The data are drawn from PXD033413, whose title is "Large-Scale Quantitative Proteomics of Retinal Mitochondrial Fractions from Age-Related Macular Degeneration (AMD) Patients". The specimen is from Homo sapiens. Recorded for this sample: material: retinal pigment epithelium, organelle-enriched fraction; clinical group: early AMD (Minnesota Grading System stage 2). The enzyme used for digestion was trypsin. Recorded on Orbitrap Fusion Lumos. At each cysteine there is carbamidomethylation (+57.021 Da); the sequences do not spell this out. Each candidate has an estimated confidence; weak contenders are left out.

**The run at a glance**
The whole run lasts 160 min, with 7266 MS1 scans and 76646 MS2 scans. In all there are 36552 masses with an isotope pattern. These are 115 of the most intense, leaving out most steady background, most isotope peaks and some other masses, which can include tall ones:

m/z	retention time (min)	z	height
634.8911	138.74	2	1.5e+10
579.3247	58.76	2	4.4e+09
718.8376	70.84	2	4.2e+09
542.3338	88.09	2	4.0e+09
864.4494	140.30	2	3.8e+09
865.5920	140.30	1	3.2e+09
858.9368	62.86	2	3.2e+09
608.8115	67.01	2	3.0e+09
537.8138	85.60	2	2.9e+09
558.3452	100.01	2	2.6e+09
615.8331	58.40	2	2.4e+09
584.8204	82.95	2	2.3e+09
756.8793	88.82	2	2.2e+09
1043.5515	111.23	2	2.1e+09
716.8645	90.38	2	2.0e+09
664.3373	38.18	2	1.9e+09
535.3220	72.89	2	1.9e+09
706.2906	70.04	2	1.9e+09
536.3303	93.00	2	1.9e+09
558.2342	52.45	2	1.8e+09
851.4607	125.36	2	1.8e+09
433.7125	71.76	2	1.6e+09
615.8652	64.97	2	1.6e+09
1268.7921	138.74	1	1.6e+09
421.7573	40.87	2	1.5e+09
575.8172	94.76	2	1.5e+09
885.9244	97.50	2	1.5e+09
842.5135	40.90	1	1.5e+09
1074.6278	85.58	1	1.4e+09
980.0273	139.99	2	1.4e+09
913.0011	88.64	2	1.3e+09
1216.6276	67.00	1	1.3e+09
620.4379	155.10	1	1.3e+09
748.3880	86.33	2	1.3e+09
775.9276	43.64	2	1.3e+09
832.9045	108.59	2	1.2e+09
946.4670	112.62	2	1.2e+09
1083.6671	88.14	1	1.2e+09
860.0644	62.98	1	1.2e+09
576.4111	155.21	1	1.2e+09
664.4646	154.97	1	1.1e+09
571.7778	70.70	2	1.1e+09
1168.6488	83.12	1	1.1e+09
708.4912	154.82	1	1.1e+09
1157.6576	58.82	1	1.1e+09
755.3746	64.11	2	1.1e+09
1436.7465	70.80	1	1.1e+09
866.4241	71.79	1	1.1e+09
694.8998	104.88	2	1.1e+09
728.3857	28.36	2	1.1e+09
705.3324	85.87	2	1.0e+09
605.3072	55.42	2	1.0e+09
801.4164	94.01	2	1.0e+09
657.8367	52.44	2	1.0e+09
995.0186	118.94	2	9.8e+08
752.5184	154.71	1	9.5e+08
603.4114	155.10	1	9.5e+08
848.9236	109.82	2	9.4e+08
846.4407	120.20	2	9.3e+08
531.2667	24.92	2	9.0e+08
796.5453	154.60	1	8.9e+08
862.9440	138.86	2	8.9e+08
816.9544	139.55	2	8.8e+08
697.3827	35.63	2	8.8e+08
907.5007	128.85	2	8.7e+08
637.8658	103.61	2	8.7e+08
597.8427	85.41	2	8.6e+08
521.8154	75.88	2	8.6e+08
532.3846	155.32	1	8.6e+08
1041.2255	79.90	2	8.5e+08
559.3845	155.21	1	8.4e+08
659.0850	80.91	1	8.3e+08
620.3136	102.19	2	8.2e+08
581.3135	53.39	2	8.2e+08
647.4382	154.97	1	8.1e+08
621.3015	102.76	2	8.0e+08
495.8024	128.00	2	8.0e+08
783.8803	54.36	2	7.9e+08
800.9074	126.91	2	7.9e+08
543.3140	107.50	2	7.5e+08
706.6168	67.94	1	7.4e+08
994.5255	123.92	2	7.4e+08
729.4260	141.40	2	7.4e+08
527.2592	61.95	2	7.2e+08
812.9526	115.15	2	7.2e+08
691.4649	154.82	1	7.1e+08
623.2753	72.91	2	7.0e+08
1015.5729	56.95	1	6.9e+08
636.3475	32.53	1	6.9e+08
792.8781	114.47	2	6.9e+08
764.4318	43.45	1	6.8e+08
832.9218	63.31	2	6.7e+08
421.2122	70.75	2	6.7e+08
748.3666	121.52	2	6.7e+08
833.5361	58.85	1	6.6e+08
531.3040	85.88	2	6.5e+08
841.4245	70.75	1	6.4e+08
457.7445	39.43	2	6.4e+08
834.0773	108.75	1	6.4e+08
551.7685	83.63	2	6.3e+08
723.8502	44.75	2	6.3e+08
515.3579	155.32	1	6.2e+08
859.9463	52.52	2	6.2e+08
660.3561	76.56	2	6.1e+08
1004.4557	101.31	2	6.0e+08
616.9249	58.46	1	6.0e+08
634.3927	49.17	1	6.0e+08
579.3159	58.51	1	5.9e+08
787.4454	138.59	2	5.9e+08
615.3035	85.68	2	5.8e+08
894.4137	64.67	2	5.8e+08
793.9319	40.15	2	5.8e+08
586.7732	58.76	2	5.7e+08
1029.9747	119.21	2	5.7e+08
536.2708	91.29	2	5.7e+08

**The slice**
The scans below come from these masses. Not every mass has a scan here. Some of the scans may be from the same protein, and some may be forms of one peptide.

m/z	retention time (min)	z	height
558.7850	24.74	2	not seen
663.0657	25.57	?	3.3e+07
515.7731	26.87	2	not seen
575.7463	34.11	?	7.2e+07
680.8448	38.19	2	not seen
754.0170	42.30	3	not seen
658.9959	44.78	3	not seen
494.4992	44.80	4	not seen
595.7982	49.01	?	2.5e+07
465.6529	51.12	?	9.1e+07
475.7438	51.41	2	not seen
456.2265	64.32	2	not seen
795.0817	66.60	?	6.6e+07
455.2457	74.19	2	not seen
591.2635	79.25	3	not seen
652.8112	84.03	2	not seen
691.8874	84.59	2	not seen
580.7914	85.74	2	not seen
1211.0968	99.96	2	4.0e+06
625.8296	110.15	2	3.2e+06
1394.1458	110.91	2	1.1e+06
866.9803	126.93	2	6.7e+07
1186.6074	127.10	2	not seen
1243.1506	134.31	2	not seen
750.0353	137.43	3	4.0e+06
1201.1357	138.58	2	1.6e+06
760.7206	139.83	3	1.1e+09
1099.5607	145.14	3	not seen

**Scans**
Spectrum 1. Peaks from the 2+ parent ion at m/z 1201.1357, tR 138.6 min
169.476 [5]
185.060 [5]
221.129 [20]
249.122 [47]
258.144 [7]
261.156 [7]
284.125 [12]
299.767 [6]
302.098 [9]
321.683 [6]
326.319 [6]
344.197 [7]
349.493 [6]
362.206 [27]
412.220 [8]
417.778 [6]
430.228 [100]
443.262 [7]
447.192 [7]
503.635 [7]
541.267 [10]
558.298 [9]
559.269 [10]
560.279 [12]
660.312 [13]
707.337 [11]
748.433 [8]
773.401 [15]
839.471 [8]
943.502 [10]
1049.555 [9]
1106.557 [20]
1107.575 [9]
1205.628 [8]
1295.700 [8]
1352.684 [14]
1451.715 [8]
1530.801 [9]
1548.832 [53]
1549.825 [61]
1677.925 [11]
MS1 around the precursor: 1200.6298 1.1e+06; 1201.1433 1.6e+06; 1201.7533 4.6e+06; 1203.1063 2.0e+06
Hits:
  TFIFSEKPVFVYGLLTEPGEK 99%
From: Sortilin-related receptor (SORL1, Q92673)
Peak assignments: 430.228 y4, 559.269 y5, 660.312 y6, 773.401 y7, 943.502 y9, 1106.557 y10, 1205.628 y11, 1352.684 y12, 1548.832 y14, 249.122 b2, 362.206 b3, 1049.555 b9, 1295.700 b11, 258.144 y2-18, 412.220 y4-18, 541.267 y5-18, 1530.801 y14-18, 344.197 b3-18, 707.337 b6-18, 221.129 a2, 261.156 int(FI), 284.125 int(EPG), 443.262 int(PVFV), 1549.825 y14 13C

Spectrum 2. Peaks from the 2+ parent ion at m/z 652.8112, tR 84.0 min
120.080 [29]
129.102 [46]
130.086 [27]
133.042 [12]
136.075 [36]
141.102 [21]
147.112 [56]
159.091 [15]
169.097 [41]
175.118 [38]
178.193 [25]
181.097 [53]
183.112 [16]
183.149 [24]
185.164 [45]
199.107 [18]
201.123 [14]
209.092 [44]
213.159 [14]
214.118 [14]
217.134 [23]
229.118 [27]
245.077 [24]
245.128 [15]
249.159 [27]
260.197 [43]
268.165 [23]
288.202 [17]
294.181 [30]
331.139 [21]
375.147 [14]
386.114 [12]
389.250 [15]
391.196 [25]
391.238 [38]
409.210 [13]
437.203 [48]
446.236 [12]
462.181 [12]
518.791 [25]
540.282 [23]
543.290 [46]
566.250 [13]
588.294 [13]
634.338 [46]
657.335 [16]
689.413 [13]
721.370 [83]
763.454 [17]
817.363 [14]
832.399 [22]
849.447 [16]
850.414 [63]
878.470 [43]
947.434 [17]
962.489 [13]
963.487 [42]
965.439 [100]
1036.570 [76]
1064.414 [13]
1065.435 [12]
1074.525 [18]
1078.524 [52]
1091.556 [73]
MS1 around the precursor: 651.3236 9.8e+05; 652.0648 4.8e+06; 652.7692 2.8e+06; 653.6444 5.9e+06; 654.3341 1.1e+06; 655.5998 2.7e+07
Hits:
  EPLDESGWMIK 99%
From: Rod cGMP-specific 3',5'-cyclic phosphodiesterase subunit alpha (PDE6A, P16499)
Peak assignments: 147.112 y1, 260.197 y2, 391.238 y3, 634.338 y5, 721.370 y6, 850.414 y7, 965.439 y8, 1078.524 y9, 588.294 y10(2+), 129.102 y1-18, 130.086 y1-17, 832.399 y7-18, 947.434 y8-18, 209.092 b2-18, 437.203 b4-18, 566.250 b5-18, 199.107 a2, 331.139 int(SGW), 375.147 int(GWM), 462.181 int(SGWM), 159.091 imm(W)

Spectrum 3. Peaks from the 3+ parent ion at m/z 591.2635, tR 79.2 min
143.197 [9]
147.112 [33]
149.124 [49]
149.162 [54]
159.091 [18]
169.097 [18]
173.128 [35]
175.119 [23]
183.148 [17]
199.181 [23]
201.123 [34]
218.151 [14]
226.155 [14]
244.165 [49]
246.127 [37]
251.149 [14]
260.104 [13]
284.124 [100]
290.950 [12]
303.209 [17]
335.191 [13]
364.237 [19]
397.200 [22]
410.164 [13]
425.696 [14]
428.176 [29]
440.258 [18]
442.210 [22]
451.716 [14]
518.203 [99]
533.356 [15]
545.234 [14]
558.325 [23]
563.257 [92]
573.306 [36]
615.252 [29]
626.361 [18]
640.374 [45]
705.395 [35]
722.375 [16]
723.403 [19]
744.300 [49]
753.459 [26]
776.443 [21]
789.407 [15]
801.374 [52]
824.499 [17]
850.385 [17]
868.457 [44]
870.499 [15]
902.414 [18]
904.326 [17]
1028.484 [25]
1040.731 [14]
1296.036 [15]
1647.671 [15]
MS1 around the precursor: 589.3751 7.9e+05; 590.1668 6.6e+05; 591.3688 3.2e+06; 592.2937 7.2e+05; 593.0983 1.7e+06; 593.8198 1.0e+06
Hits:
  RMDDPECYFNSLPK 99%
From: Kynurenine--oxoglutarate transaminase 3 (KYAT3, Q6YP21)
Peak assignments: 147.112 y1, 244.165 y2, 558.325 y5, 705.395 y6, 868.457 y7, 1028.484 y8, 518.203 b4, 615.252 b5, 744.300 b6, 904.326 b7, 226.155 y2-18
Another precursor seems to contribute: ILHLLTQEALSIHGVK, 3+, precursor 591.35. Ions: 364.237 b3, 440.258 y4, 640.374 y6, 753.459 y7, 824.499 y8

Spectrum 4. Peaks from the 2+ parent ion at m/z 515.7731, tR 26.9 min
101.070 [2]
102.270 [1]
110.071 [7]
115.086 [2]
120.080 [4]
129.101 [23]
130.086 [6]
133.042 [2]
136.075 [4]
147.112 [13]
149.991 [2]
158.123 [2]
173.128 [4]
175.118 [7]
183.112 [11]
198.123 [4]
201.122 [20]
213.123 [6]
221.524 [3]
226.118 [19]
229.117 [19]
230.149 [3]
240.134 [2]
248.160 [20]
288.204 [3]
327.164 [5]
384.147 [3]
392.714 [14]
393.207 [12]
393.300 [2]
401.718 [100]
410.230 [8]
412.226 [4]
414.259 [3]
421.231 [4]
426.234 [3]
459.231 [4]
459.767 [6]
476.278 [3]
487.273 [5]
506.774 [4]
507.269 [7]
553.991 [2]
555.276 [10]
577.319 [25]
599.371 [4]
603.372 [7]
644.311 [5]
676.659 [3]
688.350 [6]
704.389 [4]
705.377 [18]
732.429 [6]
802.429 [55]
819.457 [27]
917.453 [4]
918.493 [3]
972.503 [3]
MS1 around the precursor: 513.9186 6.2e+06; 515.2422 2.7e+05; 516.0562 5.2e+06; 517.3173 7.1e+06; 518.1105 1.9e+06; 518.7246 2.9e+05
Hits:
  LDPQTVETK 99%
From: Active breakpoint cluster region-related protein (ABR, Q12979)
Peak assignments: 147.112 y1, 248.160 y2, 577.319 y5, 705.377 y6, 802.429 y7, 401.718 y7(2+), 917.453 y8, 459.231 y8(2+), 229.117 b2, 555.276 b5, 129.101 y1-18, 130.086 y1-17, 230.149 y2-18, 688.350 y6-17, 392.714 y7-18(2+), 393.207 y7-17(2+), 201.122 a2, 198.123 int(PQ-28), 226.118 int(PQ), 327.164 int(PQT), 426.234 int(PQTV), 101.070 imm(Q)

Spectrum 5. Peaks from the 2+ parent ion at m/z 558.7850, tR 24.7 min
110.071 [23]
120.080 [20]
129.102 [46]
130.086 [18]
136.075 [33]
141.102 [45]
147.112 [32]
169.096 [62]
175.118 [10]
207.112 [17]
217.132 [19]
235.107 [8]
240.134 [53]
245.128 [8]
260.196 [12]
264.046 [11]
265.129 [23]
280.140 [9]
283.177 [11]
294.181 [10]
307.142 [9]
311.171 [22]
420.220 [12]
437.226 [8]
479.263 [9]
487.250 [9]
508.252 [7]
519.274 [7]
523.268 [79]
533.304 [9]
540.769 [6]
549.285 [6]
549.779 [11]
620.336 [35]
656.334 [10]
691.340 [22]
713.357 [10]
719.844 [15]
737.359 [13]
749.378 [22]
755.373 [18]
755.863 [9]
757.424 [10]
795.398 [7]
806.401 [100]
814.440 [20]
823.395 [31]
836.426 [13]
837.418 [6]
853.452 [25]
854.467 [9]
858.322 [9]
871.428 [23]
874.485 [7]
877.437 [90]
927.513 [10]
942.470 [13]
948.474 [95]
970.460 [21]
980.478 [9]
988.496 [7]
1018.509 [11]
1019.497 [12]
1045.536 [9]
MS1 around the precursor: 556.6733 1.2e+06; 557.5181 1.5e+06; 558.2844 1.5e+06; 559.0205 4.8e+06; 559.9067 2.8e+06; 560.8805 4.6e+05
Hits:
  APAAGESLSGTR 99%
From: TBC1 domain family member 10A (TBC1D10A, Q9BXI6)
Peak assignments: 175.118 y1, 420.220 y4, 533.304 y5, 620.336 y6, 749.378 y7, 806.401 y8, 877.437 y9, 948.474 y10, 1045.536 y11, 523.268 y11(2+), 169.096 b2, 240.134 b3, 311.171 b4, 823.395 b10-18, 141.102 a2, 283.177 a4, 549.779 prec-18(2+)

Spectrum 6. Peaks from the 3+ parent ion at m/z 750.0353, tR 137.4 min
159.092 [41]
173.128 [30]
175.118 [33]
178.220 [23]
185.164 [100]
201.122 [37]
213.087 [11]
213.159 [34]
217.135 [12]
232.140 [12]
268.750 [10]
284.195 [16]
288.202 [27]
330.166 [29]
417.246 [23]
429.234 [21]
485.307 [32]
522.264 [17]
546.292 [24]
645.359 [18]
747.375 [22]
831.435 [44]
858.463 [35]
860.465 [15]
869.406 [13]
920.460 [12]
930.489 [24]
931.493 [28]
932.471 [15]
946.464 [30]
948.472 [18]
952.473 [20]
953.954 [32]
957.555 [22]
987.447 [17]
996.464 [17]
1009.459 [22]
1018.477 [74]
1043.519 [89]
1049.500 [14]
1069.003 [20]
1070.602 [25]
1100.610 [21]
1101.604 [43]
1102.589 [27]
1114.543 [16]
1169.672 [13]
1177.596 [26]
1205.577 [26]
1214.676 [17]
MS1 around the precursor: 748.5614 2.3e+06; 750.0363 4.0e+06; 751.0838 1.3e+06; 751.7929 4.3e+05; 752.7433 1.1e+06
Hits:
  LVEGLQGQTWAPDWVEELR + a sodium ion in place of a proton (+21.982 Da) (site open) 90%
From: 2-hydroxyacyl-CoA lyase 2 (ILVBL, A1L0T0)
Peak assignments: 175.118 y1, 288.202 y2, 417.246 y3, 546.292 y4, 645.359 y5, 831.435 y6, 946.464 y7, 1043.519 y8, 522.264 y8(2+), 1114.543 y9, 1018.477 y17(2+), 213.159 b2, 948.472 b9, 1205.577 b11, 1009.459 y17-18(2+), 185.164 a2, 1177.596 a11, 213.087 int(PD), 159.092 imm(W)

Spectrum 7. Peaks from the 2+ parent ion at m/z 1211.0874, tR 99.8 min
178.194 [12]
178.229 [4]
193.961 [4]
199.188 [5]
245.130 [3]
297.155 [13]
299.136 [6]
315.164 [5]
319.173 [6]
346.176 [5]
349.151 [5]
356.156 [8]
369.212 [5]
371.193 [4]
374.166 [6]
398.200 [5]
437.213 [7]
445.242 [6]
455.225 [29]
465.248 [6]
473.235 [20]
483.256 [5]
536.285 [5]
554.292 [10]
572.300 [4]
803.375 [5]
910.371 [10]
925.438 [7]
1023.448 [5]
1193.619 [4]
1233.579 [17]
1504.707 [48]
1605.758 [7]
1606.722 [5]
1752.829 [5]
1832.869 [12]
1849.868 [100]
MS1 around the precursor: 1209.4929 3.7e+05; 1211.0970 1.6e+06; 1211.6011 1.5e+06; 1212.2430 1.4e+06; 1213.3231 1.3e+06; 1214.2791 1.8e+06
Hits:
  GVSASAVPFTPSSPLLSCSQEGSR 90%
From: ARF GTPase-activating protein GIT1 (GIT1, Q9Y2X7)
Peak assignments: 319.173 y3, 910.371 y8, 1023.448 y9, 1233.579 y11, 1504.707 y14, 1605.758 y15, 803.375 y15(2+), 1752.829 y16, 1849.868 y17, 925.438 y17(2+), 315.164 b4, 473.235 b6, 572.300 b7, 1832.869 y17-17, 297.155 b4-18, 455.225 b6-18, 554.292 b7-18, 445.242 a6, 245.130 int(PF), 346.176 int(PFT)

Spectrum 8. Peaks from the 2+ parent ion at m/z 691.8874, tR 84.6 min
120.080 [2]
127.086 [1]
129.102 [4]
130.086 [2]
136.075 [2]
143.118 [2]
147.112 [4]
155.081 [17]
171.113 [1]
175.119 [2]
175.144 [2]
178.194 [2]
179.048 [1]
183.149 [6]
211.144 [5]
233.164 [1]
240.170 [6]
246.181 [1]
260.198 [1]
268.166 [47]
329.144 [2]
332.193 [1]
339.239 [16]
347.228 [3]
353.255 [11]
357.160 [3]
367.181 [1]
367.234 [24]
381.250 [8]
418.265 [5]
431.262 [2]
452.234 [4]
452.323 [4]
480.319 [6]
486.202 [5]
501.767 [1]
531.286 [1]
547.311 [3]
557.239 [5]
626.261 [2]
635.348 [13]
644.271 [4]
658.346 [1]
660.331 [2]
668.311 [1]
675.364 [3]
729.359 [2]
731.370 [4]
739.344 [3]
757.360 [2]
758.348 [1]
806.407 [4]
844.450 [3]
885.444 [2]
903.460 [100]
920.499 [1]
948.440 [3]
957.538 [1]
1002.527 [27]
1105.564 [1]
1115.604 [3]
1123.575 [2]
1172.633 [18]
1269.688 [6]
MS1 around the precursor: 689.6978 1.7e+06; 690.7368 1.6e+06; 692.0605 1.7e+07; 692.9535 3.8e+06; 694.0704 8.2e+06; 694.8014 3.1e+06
Hits:
  ILGFSTSAKMSLK 65%
From: Kynurenine--oxoglutarate transaminase 3 (KYAT3, Q6YP21), if the peptide is right
Peak assignments: 147.112 y1, 260.198 y2, 347.228 y3, 1269.688 y12, 635.348 y12(2+), 431.262 b4, 1123.575 b11, 129.102 y1-18, 130.086 y1-17, 1105.564 b11-18, 120.080 imm(F)
Another precursor seems to contribute: EGTQEEAASTLLLAEAQQGK, 3+, precursor 692.01. Ions: 332.193 y3, 531.286 y5, 660.331 y6, 731.370 y7, 844.450 y8, 957.538 y9

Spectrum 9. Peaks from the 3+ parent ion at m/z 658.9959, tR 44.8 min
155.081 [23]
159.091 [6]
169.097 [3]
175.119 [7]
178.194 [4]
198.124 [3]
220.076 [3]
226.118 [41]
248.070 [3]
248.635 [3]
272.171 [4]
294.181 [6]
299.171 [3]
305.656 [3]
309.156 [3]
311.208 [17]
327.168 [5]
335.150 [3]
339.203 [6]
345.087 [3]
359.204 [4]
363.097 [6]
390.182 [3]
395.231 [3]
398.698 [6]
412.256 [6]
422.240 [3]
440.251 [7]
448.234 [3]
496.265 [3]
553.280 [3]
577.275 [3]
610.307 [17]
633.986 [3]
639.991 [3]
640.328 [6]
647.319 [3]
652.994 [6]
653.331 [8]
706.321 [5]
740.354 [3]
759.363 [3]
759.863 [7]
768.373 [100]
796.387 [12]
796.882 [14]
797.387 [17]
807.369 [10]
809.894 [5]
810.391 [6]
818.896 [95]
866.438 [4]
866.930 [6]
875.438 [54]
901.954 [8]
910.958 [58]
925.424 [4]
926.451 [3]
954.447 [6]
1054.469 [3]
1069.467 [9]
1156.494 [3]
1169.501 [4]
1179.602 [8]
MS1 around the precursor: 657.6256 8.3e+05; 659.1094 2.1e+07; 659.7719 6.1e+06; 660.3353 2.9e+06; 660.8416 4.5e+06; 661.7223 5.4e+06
Hits:
  GPALTPIRDEEWGGHSPR 99%
From: Lipolysis-stimulated lipoprotein receptor (LSR, Q86X29)
Peak assignments: 175.119 y1, 272.171 y2, 359.204 y3, 496.265 y4, 248.635 y4(2+), 553.280 y5, 610.307 y6, 305.656 y6(2+), 796.387 y7, 398.698 y7(2+), 925.424 y8, 1054.469 y9, 1169.501 y10, 768.373 y13(2+), 818.896 y14(2+), 875.438 y15(2+), 910.958 y16(2+), 639.991 y17(3+), 155.081 b2, 226.118 b3, 339.203 b4, 440.251 b5, 1179.602 b11, 390.182 y7-17(2+), 759.363 y13-18(2+), 759.863 y13-17(2+), 809.894 y14-18(2+), 810.391 y14-17(2+), 866.438 y15-18(2+), 866.930 y15-17(2+), 901.954 y16-18(2+), 422.240 b5-18, 395.231 b8-17(2+), 198.124 a3, 311.208 a4, 412.256 a5, 652.994 prec-18(3+), 653.331 prec-17(3+), 169.097 int(PA), 740.354 int(PIRDEE), 159.091 imm(W), 640.328 y17(3+) 13C

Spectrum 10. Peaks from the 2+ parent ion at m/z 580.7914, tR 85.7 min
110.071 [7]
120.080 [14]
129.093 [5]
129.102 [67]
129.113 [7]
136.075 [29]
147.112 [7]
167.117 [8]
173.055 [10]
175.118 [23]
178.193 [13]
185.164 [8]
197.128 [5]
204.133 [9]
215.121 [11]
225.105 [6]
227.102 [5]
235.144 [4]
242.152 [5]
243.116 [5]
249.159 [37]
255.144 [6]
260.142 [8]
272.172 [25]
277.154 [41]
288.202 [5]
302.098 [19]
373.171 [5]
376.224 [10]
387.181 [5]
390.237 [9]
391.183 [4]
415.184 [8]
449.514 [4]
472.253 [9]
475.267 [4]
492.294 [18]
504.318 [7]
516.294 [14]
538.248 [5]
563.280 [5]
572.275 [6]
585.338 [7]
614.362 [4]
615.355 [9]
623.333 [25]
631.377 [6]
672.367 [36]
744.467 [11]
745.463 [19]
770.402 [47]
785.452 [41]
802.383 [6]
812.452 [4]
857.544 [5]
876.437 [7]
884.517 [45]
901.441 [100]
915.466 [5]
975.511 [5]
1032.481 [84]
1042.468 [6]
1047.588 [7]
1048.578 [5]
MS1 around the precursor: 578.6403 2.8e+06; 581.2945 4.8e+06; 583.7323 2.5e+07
Hits:
  KMMFMGFIR 99%
From: Peroxiredoxin-like 2A (PRXL2A, Q9BRX8)
Peak assignments: 175.118 y1, 288.202 y2, 492.294 y4, 623.333 y5, 770.402 y6, 901.441 y7, 1032.481 y8, 260.142 b2, 391.183 b3, 538.248 b4, 475.267 y4-17, 243.116 b2-17, 373.171 b3-18, 572.275 prec-17(2+), 120.080 imm(F), 129.113 imm(R)
Another precursor seems to contribute: IYVISLAEPR, 2+, precursor 580.84. Ions: 272.172 y2, 277.154 b2, 376.224 b3, 472.253 y4, 585.338 y5, 672.367 y6, 785.452 y7, 884.517 y8, 1047.588 y9

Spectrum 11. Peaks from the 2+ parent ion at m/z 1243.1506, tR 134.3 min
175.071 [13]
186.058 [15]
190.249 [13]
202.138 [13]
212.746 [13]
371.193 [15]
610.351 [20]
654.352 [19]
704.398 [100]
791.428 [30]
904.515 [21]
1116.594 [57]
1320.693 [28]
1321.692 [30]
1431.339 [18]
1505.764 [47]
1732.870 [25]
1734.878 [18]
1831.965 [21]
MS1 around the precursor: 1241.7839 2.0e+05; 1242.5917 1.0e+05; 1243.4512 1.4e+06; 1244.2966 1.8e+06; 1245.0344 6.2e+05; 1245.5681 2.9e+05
Hits:
  LAADPSVVNLGQGFPDISPPTYVK 90%
From: Kynurenine--oxoglutarate transaminase 3 (KYAT3, Q6YP21)
Peak assignments: 704.398 y6, 791.428 y7, 904.515 y8, 1116.594 y10, 1320.693 y12, 1505.764 y14, 1831.965 y17, 371.193 b4, 654.352 b7, 1321.692 y12 13C

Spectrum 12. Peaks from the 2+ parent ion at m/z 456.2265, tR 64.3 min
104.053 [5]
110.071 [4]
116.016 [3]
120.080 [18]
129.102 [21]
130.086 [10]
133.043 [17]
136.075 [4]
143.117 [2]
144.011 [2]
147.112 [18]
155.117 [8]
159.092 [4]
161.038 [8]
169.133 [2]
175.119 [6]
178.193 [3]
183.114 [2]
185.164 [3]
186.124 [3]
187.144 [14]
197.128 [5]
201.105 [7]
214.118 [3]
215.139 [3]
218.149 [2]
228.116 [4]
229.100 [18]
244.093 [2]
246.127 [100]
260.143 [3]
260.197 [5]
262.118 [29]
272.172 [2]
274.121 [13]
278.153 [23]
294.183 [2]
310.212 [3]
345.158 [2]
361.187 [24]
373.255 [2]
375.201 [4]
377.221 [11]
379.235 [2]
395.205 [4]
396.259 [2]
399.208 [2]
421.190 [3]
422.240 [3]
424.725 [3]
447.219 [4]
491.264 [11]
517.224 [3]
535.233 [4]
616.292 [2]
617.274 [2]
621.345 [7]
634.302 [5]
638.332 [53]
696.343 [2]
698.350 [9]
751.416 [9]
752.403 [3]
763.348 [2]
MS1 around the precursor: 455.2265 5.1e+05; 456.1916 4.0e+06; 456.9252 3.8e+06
Hits:
  CIFNVMK 99%
From: Rod cGMP-specific 3',5'-cyclic phosphodiesterase subunit alpha (PDE6A, P16499)
Peak assignments: 147.112 y1, 278.153 y2, 377.221 y3, 491.264 y4, 638.332 y5, 751.416 y6, 274.121 b2, 421.190 b3, 535.233 b4, 634.302 b5, 129.102 y1-18, 130.086 y1-17, 260.143 y2-18, 517.224 b4-18, 616.292 b5-18, 617.274 b5-17, 133.043 a1, 246.127 a2, 447.219 prec-18(2+), 186.124 int(NV-28), 214.118 int(NV), 262.118 int(FN), 345.158 int(NVM), 361.187 int(FNV), 375.201 int(IFN), 104.053 imm(M), 120.080 imm(F)

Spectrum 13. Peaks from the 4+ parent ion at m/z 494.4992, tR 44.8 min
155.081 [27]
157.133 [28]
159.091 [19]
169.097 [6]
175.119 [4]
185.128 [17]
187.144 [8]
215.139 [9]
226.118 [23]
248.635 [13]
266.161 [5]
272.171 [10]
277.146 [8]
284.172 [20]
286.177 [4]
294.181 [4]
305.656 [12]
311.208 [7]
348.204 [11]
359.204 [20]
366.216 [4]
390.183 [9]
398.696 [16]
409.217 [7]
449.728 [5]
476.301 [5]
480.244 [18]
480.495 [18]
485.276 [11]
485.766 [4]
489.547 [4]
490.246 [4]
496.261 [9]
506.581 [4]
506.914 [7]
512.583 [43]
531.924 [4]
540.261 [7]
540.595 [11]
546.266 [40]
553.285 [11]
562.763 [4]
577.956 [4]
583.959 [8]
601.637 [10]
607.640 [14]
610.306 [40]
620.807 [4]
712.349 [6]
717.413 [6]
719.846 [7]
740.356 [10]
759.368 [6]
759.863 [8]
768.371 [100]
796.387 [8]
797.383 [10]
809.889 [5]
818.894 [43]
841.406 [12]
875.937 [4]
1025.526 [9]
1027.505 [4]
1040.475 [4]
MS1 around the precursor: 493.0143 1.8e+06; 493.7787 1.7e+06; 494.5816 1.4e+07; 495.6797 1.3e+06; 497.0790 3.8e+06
Same neutral mass as scan 9, at another charge and at about the same time. Recurring here: that scan's y4(2+), y5, y6, y6(2+), y7, y7(2+), y13(2+) and y14(2+).
Hits:
  GPALTPIRDEEWGGHSPR 99%
From: Lipolysis-stimulated lipoprotein receptor (LSR, Q86X29)
Peak assignments: 175.119 y1, 272.171 y2, 359.204 y3, 496.261 y4, 248.635 y4(2+), 553.285 y5, 277.146 y5(2+), 610.306 y6, 305.656 y6(2+), 796.387 y7, 398.696 y7(2+), 719.846 y12(2+), 768.371 y13(2+), 512.583 y13(3+), 818.894 y14(2+), 546.266 y14(3+), 583.959 y15(3+), 607.640 y16(3+), 480.244 y17(4+), 155.081 b2, 226.118 b3, 390.183 y7-17(2+), 759.368 y13-18(2+), 759.863 y13-17(2+), 809.889 y14-18(2+), 490.246 prec-17(4+), 157.133 int(AL-28), 169.097 int(PA), 185.128 int(AL), 187.144 int(LT-28), 215.139 int(LT), 286.177 int(ALT), 740.356 int(PIRDEE), 159.091 imm(W), 480.495 y17(4+) 13C

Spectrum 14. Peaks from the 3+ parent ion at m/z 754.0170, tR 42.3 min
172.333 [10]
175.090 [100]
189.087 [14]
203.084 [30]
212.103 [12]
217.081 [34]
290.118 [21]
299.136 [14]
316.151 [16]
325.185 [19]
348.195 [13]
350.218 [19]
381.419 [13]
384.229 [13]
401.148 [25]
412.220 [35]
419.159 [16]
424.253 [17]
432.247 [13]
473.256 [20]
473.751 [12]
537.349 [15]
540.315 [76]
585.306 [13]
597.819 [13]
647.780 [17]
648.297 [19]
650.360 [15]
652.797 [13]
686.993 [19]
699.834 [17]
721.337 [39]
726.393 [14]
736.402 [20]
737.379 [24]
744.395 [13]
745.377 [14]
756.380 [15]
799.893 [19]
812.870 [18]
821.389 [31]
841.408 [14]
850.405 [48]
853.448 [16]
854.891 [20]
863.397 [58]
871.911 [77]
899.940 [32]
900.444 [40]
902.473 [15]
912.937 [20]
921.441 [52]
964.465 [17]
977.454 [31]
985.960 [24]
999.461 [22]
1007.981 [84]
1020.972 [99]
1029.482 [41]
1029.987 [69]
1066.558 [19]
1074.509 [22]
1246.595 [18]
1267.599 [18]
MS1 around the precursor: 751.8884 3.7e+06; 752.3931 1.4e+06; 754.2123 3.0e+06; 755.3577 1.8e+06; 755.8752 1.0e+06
Hits:
  AMSEVTSLHEDDWR[+0.9840]SRPSR 70%
  AMSEVTSLHEDDWRSR[+0.9840]PSR 15%
The doubt is over which residue is modified.
From: Lipolysis-stimulated lipoprotein receptor (LSR, Q86X29)
Peak assignments for the leading candidate: 473.256 y7(2+), 652.797 y10(2+), 721.337 y11(2+), 821.389 y13(2+), 871.911 y14(2+), 921.441 y15(2+), 985.960 y16(2+), 1029.482 y17(2+), 203.084 b2, 290.118 b3, 419.159 b4, 585.306 y5-17, 812.870 y13-17(2+), 863.397 y14-17(2+), 912.937 y15-17(2+), 977.454 y16-17(2+), 1020.972 y17-17(2+), 401.148 b4-18, 175.090 a2, 189.087 int(TS), 217.081 int(SE), 316.151 int(SEV), 1029.987 y17(2+) 13C

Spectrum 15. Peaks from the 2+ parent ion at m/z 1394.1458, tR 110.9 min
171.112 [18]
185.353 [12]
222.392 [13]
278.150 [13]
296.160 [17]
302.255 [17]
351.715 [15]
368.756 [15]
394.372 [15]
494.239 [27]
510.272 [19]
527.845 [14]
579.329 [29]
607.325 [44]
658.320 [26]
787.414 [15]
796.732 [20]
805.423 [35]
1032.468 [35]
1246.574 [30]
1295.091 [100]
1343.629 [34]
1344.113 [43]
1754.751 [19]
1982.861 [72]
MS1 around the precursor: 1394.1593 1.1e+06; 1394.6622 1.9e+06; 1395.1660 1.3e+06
Hits:
  TPPPPAMIPMGPAYNGYPGGYPGDVDR 90%
From: Lipolysis-stimulated lipoprotein receptor (LSR, Q86X29)
Peak assignments: 658.320 y6, 1032.468 y10, 1754.751 y17, 1982.861 y19, 1246.574 y24(2+), 1295.091 y25(2+), 1343.629 y26(2+), 296.160 b3, 805.423 b8, 278.150 b3-18, 787.414 b8-18, 171.112 a2, 494.239 int(PPPAM), 510.272 int(PPAMI), 607.325 int(PPPAMI)

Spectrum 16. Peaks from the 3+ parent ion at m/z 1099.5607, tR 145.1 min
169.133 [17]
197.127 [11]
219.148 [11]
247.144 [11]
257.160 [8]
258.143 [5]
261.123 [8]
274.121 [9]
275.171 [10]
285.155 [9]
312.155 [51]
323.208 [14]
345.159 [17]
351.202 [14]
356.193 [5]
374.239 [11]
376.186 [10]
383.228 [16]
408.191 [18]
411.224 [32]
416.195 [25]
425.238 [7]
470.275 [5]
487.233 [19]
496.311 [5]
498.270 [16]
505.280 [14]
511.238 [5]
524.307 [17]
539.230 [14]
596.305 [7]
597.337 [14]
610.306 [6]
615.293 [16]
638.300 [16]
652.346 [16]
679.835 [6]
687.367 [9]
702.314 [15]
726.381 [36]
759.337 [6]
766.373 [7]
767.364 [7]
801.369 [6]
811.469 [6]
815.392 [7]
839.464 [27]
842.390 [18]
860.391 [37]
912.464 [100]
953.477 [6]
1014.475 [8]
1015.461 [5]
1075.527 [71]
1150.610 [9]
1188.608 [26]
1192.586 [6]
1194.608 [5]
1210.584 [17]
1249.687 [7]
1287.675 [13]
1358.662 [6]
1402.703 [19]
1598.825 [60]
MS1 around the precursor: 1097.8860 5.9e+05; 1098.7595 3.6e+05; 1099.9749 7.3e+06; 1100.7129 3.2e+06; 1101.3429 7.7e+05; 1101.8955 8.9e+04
Hits:
  AAMAAAQSGTPGPVFVELPVDVLYPYFMVQK 99%
From: 2-hydroxyacyl-CoA lyase 2 (ILVBL, A1L0T0)
Peak assignments: 275.171 y2, 374.239 y3, 505.280 y4, 652.346 y5, 912.464 y7, 1075.527 y8, 1188.608 y9, 1287.675 y10, 1402.703 y11, 1598.825 y13, 274.121 b3, 345.159 b4, 416.195 b5, 487.233 b6, 615.293 b7, 759.337 b9, 860.391 b10, 1210.584 b14, 257.160 y2-18, 258.143 y2-17, 1192.586 b14-18, 169.133 int(PV-28), 197.127 int(PV), 219.148 int(VF-28), 247.144 int(VF), 261.123 int(YP), 312.155 int(PVD), 351.202 int(PGPV), 376.186 int(FVE), 408.191 int(PYF), 411.224 int(PVDV), 425.238 int(LPVD), 498.270 int(PGPVF), 524.307 int(PVDVL), 539.230 int(PYFM), 597.337 int(PGPVFV), 638.300 int(PYFMV), 687.367 int(PVDVLY)

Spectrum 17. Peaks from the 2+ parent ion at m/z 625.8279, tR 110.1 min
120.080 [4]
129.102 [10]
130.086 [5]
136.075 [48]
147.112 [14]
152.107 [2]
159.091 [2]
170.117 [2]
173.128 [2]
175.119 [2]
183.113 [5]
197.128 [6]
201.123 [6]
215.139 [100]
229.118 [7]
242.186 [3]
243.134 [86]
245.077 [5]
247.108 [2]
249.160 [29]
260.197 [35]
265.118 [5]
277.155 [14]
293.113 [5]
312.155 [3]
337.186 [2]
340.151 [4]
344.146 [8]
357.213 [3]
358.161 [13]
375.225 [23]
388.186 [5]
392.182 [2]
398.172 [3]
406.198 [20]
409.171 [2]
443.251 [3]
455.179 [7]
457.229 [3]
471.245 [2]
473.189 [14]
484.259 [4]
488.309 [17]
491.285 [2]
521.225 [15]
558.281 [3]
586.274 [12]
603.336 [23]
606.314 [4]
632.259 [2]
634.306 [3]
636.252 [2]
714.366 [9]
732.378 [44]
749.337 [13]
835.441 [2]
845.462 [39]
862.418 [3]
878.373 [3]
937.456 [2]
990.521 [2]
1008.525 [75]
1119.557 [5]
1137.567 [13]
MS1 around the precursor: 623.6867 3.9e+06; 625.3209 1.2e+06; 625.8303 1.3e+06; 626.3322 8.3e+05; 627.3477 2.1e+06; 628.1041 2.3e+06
Hits:
  LEYLEDIDLK 99%
From: Peroxiredoxin-like 2A (PRXL2A, Q9BRX8)
Peak assignments: 147.112 y1, 260.197 y2, 375.225 y3, 488.309 y4, 603.336 y5, 732.378 y6, 845.462 y7, 1008.525 y8, 1137.567 y9, 243.134 b2, 406.198 b3, 129.102 y1-18, 130.086 y1-17, 242.186 y2-18, 357.213 y3-18, 714.366 y6-18, 990.521 y8-18, 1119.557 y9-18, 388.186 b3-18, 215.139 a2, 201.123 int(DI-28), 229.118 int(DI), 245.077 int(ED), 249.160 int(YL-28), 265.118 int(EY-28), 277.155 int(YL), 293.113 int(EY), 340.151 int(LED-18), 344.146 int(DID), 358.161 int(LED), 457.229 int(DIDL), 471.245 int(LEDI), 473.189 int(EDID), 521.225 int(YLED), 136.075 imm(Y)

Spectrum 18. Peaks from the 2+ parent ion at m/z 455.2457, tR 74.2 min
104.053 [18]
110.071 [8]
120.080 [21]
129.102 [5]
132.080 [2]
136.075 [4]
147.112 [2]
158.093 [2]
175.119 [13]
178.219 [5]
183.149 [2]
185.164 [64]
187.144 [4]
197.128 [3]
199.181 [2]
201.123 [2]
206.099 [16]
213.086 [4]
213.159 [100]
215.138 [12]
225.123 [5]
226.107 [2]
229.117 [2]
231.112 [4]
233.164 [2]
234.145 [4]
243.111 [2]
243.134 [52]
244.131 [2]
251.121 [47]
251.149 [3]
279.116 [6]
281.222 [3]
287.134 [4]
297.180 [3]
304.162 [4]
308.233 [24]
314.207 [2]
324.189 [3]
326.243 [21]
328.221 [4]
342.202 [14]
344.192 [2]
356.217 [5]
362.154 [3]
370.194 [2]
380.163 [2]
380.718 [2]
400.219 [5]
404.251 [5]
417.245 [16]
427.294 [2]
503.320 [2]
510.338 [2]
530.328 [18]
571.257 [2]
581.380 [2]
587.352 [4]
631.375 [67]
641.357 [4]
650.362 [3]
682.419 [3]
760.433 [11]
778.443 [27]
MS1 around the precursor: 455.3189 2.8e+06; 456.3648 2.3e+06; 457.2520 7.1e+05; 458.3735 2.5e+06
Hits:
  MFTILER 99%
From: Exocyst complex component 3 (EXOC3, O60645)
Peak assignments: 175.119 y1, 304.162 y2, 417.245 y3, 530.328 y4, 631.375 y5, 778.443 y6, 279.116 b2, 380.163 b3, 158.093 y1-17, 287.134 y2-17, 400.219 y3-17, 760.433 y6-18, 380.718 y6-18(2+), 362.154 b3-18, 251.121 a2, 328.221 int(TIL), 356.217 int(ILE), 104.053 imm(M), 120.080 imm(F)

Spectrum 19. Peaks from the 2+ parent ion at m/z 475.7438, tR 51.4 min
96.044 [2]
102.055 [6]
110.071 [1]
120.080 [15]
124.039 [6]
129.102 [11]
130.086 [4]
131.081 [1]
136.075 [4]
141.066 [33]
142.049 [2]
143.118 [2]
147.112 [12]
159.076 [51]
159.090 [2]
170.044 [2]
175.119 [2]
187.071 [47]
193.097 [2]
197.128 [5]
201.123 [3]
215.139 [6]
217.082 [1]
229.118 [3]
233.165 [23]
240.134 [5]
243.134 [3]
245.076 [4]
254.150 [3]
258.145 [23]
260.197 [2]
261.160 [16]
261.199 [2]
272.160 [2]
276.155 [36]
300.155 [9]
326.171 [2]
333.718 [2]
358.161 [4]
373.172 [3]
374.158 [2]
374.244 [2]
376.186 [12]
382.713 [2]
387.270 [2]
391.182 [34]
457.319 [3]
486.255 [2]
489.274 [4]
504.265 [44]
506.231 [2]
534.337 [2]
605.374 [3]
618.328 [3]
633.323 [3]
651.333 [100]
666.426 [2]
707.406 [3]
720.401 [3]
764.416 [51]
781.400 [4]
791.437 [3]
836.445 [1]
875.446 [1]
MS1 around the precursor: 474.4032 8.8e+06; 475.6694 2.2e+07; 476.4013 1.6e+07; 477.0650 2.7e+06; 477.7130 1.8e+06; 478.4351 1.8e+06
Hits:
  GEIFLDEK 99%
From: Peroxiredoxin-like 2A (PRXL2A, Q9BRX8)
Peak assignments: 147.112 y1, 276.155 y2, 391.182 y3, 504.265 y4, 651.333 y5, 326.171 y5(2+), 764.416 y6, 382.713 y6(2+), 187.071 b2, 300.155 b3, 129.102 y1-18, 130.086 y1-17, 258.145 y2-18, 373.172 y3-18, 374.158 y3-17, 486.255 y4-18, 633.323 y5-18, 875.446 y7-18, 159.076 a2, 272.160 a3, 201.123 int(LD-28), 215.139 int(EI-28), 217.082 int(DE-28), 229.118 int(LD), 233.165 int(IF-28), 243.134 int(EI), 245.076 int(DE), 261.160 int(IF), 358.161 int(LDE), 374.244 int(IFL), 376.186 int(FLD), 102.055 imm(E), 120.080 imm(F)

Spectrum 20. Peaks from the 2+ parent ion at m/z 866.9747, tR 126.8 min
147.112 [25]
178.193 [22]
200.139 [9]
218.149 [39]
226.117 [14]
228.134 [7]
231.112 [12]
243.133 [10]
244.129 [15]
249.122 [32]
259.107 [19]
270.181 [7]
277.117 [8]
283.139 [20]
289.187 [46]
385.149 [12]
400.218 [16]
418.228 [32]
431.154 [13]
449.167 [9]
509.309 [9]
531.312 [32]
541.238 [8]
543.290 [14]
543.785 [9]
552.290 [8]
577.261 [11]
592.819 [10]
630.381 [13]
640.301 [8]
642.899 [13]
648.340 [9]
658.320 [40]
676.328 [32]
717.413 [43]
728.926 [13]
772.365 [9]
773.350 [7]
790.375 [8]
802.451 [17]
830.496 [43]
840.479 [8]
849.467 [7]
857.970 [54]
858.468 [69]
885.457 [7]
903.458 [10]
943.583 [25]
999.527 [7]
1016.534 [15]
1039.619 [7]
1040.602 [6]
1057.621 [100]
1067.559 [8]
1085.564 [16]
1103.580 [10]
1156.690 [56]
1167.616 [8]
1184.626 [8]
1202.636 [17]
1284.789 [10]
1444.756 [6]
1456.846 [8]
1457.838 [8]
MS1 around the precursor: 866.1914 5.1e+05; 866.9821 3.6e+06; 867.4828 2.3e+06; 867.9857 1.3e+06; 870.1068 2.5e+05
Hits:
  EFGDKVNLLSVLEAAK 99%
From: Peroxiredoxin-like 2A (PRXL2A, Q9BRX8)
Peak assignments: 147.112 y1, 218.149 y2, 289.187 y3, 418.228 y4, 531.312 y5, 630.381 y6, 717.413 y7, 830.496 y8, 943.583 y9, 1057.621 y10, 1156.690 y11, 1284.789 y12, 642.899 y12(2+), 1456.846 y14, 728.926 y14(2+), 802.451 y15(2+), 277.117 b2, 449.167 b4, 577.261 b5, 676.328 b6, 790.375 b7, 903.458 b8, 1016.534 b9, 1103.580 b10, 552.290 b10(2+), 1202.636 b11, 1444.756 b13, 200.139 y2-18, 400.218 y4-18, 1039.619 y10-18, 1040.602 y10-17, 259.107 b2-18, 431.154 b4-18, 658.320 b6-18, 772.365 b7-18, 773.350 b7-17, 885.457 b8-18, 999.527 b9-17, 1085.564 b10-18, 543.290 b10-18(2+), 543.785 b10-17(2+), 1184.626 b11-18, 592.819 b11-18(2+), 249.122 a2, 857.970 prec-18(2+), 858.468 prec-17(2+), 228.134 int(NL), 243.133 int(LE), 244.129 int(DK), 1457.838 y14 13C

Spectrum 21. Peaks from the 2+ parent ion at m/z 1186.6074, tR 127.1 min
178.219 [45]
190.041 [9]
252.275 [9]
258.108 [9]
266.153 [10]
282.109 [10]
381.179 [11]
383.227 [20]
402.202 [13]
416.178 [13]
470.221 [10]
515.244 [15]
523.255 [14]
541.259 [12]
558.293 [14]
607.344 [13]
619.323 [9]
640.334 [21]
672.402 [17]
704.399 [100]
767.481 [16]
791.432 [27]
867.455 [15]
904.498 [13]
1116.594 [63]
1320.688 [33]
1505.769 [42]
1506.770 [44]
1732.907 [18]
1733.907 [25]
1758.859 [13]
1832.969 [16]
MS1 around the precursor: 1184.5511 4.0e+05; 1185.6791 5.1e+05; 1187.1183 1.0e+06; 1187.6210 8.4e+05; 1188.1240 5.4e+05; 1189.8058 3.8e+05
Relative to scan 11, this peptide measures about 113.09 Da lighter. Shared peaks include that scan's y6, y7, y10, y12 and y14. Shifted by that mass: scan 11's b4 to 258.108 (b3 here), b7 to 541.259 (b6 here).
Hits:
  AADPSVVNLGQGFPDISPPTYVK 90%
From: Kynurenine--oxoglutarate transaminase 3 (KYAT3, Q6YP21)
Peak assignments: 607.344 y5, 704.399 y6, 791.432 y7, 1116.594 y10, 1320.688 y12, 1505.769 y14, 1732.907 y16, 258.108 b3, 541.259 b6, 640.334 b7, 867.455 b9, 523.255 b6-18, 383.227 int(PSVV), 558.293 int(PPTYV), 1506.770 y14 13C, 1733.907 y16 13C

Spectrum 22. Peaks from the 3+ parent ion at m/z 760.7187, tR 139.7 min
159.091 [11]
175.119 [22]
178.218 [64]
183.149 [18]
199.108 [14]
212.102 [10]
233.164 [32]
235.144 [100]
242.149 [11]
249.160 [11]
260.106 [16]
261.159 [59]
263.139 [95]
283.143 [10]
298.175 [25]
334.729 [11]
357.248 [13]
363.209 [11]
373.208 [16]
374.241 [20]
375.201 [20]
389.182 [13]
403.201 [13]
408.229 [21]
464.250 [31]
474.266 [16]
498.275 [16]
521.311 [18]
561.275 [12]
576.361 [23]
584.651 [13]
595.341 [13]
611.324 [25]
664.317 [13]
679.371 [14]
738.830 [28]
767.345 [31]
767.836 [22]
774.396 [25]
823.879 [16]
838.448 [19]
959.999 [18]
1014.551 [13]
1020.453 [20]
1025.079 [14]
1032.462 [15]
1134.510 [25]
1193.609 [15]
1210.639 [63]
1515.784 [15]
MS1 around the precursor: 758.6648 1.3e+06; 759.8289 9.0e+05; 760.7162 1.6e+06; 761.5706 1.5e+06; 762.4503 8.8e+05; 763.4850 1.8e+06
Hits:
  FLFLLLGPSSANMDYHEIGR 99%
From: Anion exchange protein 2 (SLC4A2, P04920)
Peak assignments: 175.119 y1, 474.266 y4, 611.324 y5, 774.396 y6, 1020.453 y8, 1134.510 y9, 738.830 y13(2+), 767.345 y14(2+), 823.879 y15(2+), 261.159 b2, 408.229 b3, 521.311 b4, 233.164 a2, 374.241 int(LFL)

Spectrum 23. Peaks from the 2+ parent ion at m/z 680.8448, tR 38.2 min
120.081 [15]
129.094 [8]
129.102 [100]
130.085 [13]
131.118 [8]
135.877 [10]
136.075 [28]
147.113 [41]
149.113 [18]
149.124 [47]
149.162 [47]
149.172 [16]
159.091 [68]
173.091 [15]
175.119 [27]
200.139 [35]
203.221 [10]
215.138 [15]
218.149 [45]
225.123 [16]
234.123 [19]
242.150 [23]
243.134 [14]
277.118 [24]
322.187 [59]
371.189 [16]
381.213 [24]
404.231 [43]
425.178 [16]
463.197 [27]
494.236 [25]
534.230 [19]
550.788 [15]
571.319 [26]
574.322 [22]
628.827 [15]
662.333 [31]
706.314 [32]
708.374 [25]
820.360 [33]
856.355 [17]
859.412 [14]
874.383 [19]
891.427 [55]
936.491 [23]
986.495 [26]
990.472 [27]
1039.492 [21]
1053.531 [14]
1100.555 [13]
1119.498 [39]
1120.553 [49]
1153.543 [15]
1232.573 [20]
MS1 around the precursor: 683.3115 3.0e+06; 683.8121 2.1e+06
Hits:
  KIEVANPDGDFR 99%
From: Sortilin-related receptor (SORL1, Q92673)
Peak assignments: 175.119 y1, 322.187 y2, 494.236 y4, 706.314 y6, 820.360 y7, 990.472 y9, 1119.498 y10, 1232.573 y11, 1039.492 b10, 120.081 imm(F)

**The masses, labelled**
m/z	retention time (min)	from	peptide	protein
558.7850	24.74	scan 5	APAAGESLSGTR	TBC1D10A
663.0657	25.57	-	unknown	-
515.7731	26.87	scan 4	LDPQTVETK	ABR
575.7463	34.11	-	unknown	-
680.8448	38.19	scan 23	KIEVANPDGDFR	SORL1
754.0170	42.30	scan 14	AMSEVTSLHEDDWR[+0.9840]SRPSR (site uncertain)	LSR
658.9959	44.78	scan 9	GPALTPIRDEEWGGHSPR	LSR
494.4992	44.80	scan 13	GPALTPIRDEEWGGHSPR	LSR
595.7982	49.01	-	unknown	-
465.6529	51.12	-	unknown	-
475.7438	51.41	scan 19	GEIFLDEK	PRXL2A
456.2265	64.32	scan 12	CIFNVMK	PDE6A
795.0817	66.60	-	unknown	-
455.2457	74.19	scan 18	MFTILER	EXOC3
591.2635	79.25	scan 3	RMDDPECYFNSLPK	KYAT3
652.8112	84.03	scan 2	EPLDESGWMIK	PDE6A
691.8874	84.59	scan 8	ILGFSTSAKMSLK (uncertain)	KYAT3, if the peptide is right
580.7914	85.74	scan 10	KMMFMGFIR	PRXL2A
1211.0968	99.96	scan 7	GVSASAVPFTPSSPLLSCSQEGSR	GIT1
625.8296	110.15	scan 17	LEYLEDIDLK	PRXL2A
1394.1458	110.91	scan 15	TPPPPAMIPMGPAYNGYPGGYPGDVDR	LSR
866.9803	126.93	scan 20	EFGDKVNLLSVLEAAK	PRXL2A
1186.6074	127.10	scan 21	AADPSVVNLGQGFPDISPPTYVK	KYAT3
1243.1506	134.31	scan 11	LAADPSVVNLGQGFPDISPPTYVK	KYAT3
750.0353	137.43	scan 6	LVEGLQGQTWAPDWVEELR, carrying a sodium ion in place of a proton (+21.982 Da) at an undetermined site	ILVBL
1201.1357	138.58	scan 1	TFIFSEKPVFVYGLLTEPGEK	SORL1
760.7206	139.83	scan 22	FLFLLLGPSSANMDYHEIGR	SLC4A2
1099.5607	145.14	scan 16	AAMAAAQSGTPGPVFVELPVDVLYPYFMVQK	ILVBL

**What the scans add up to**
- Scans 1 and 23: 2 peptides of Sortilin-related receptor (SORL1, Q92673). These scans cover residues 573-593 and 855-866 of its 2214 residues.
- Scans 2 and 12: 2 peptides of Rod cGMP-specific 3',5'-cyclic phosphodiesterase subunit alpha (PDE6A, P16499). These scans cover residues 77-83 and 373-383 of its 860 residues.
- Scans 3, 11 and 21: 3 peptides of Kynurenine--oxoglutarate transaminase 3 (KYAT3, Q6YP21). These scans cover residues 59-82 and 331-344 of its 454 residues. Scan 8 may belong here too.
- Scans 6 and 16: 2 peptides of 2-hydroxyacyl-CoA lyase 2 (ILVBL, A1L0T0). These scans cover residues 191-221 and 405-423 of its 632 residues.
- Scans 9, 13, 14 and 15: 3 peptides of Lipolysis-stimulated lipoprotein receptor (LSR, Q86X29). These scans cover residues 336-362 and 430-466 of its 649 residues.
- Scans 10, 17, 19 and 20: 4 peptides of Peroxiredoxin-like 2A (PRXL2A, Q9BRX8). These scans cover residues 46-55, 130-137, 147-155 and 202-217 of its 229 residues.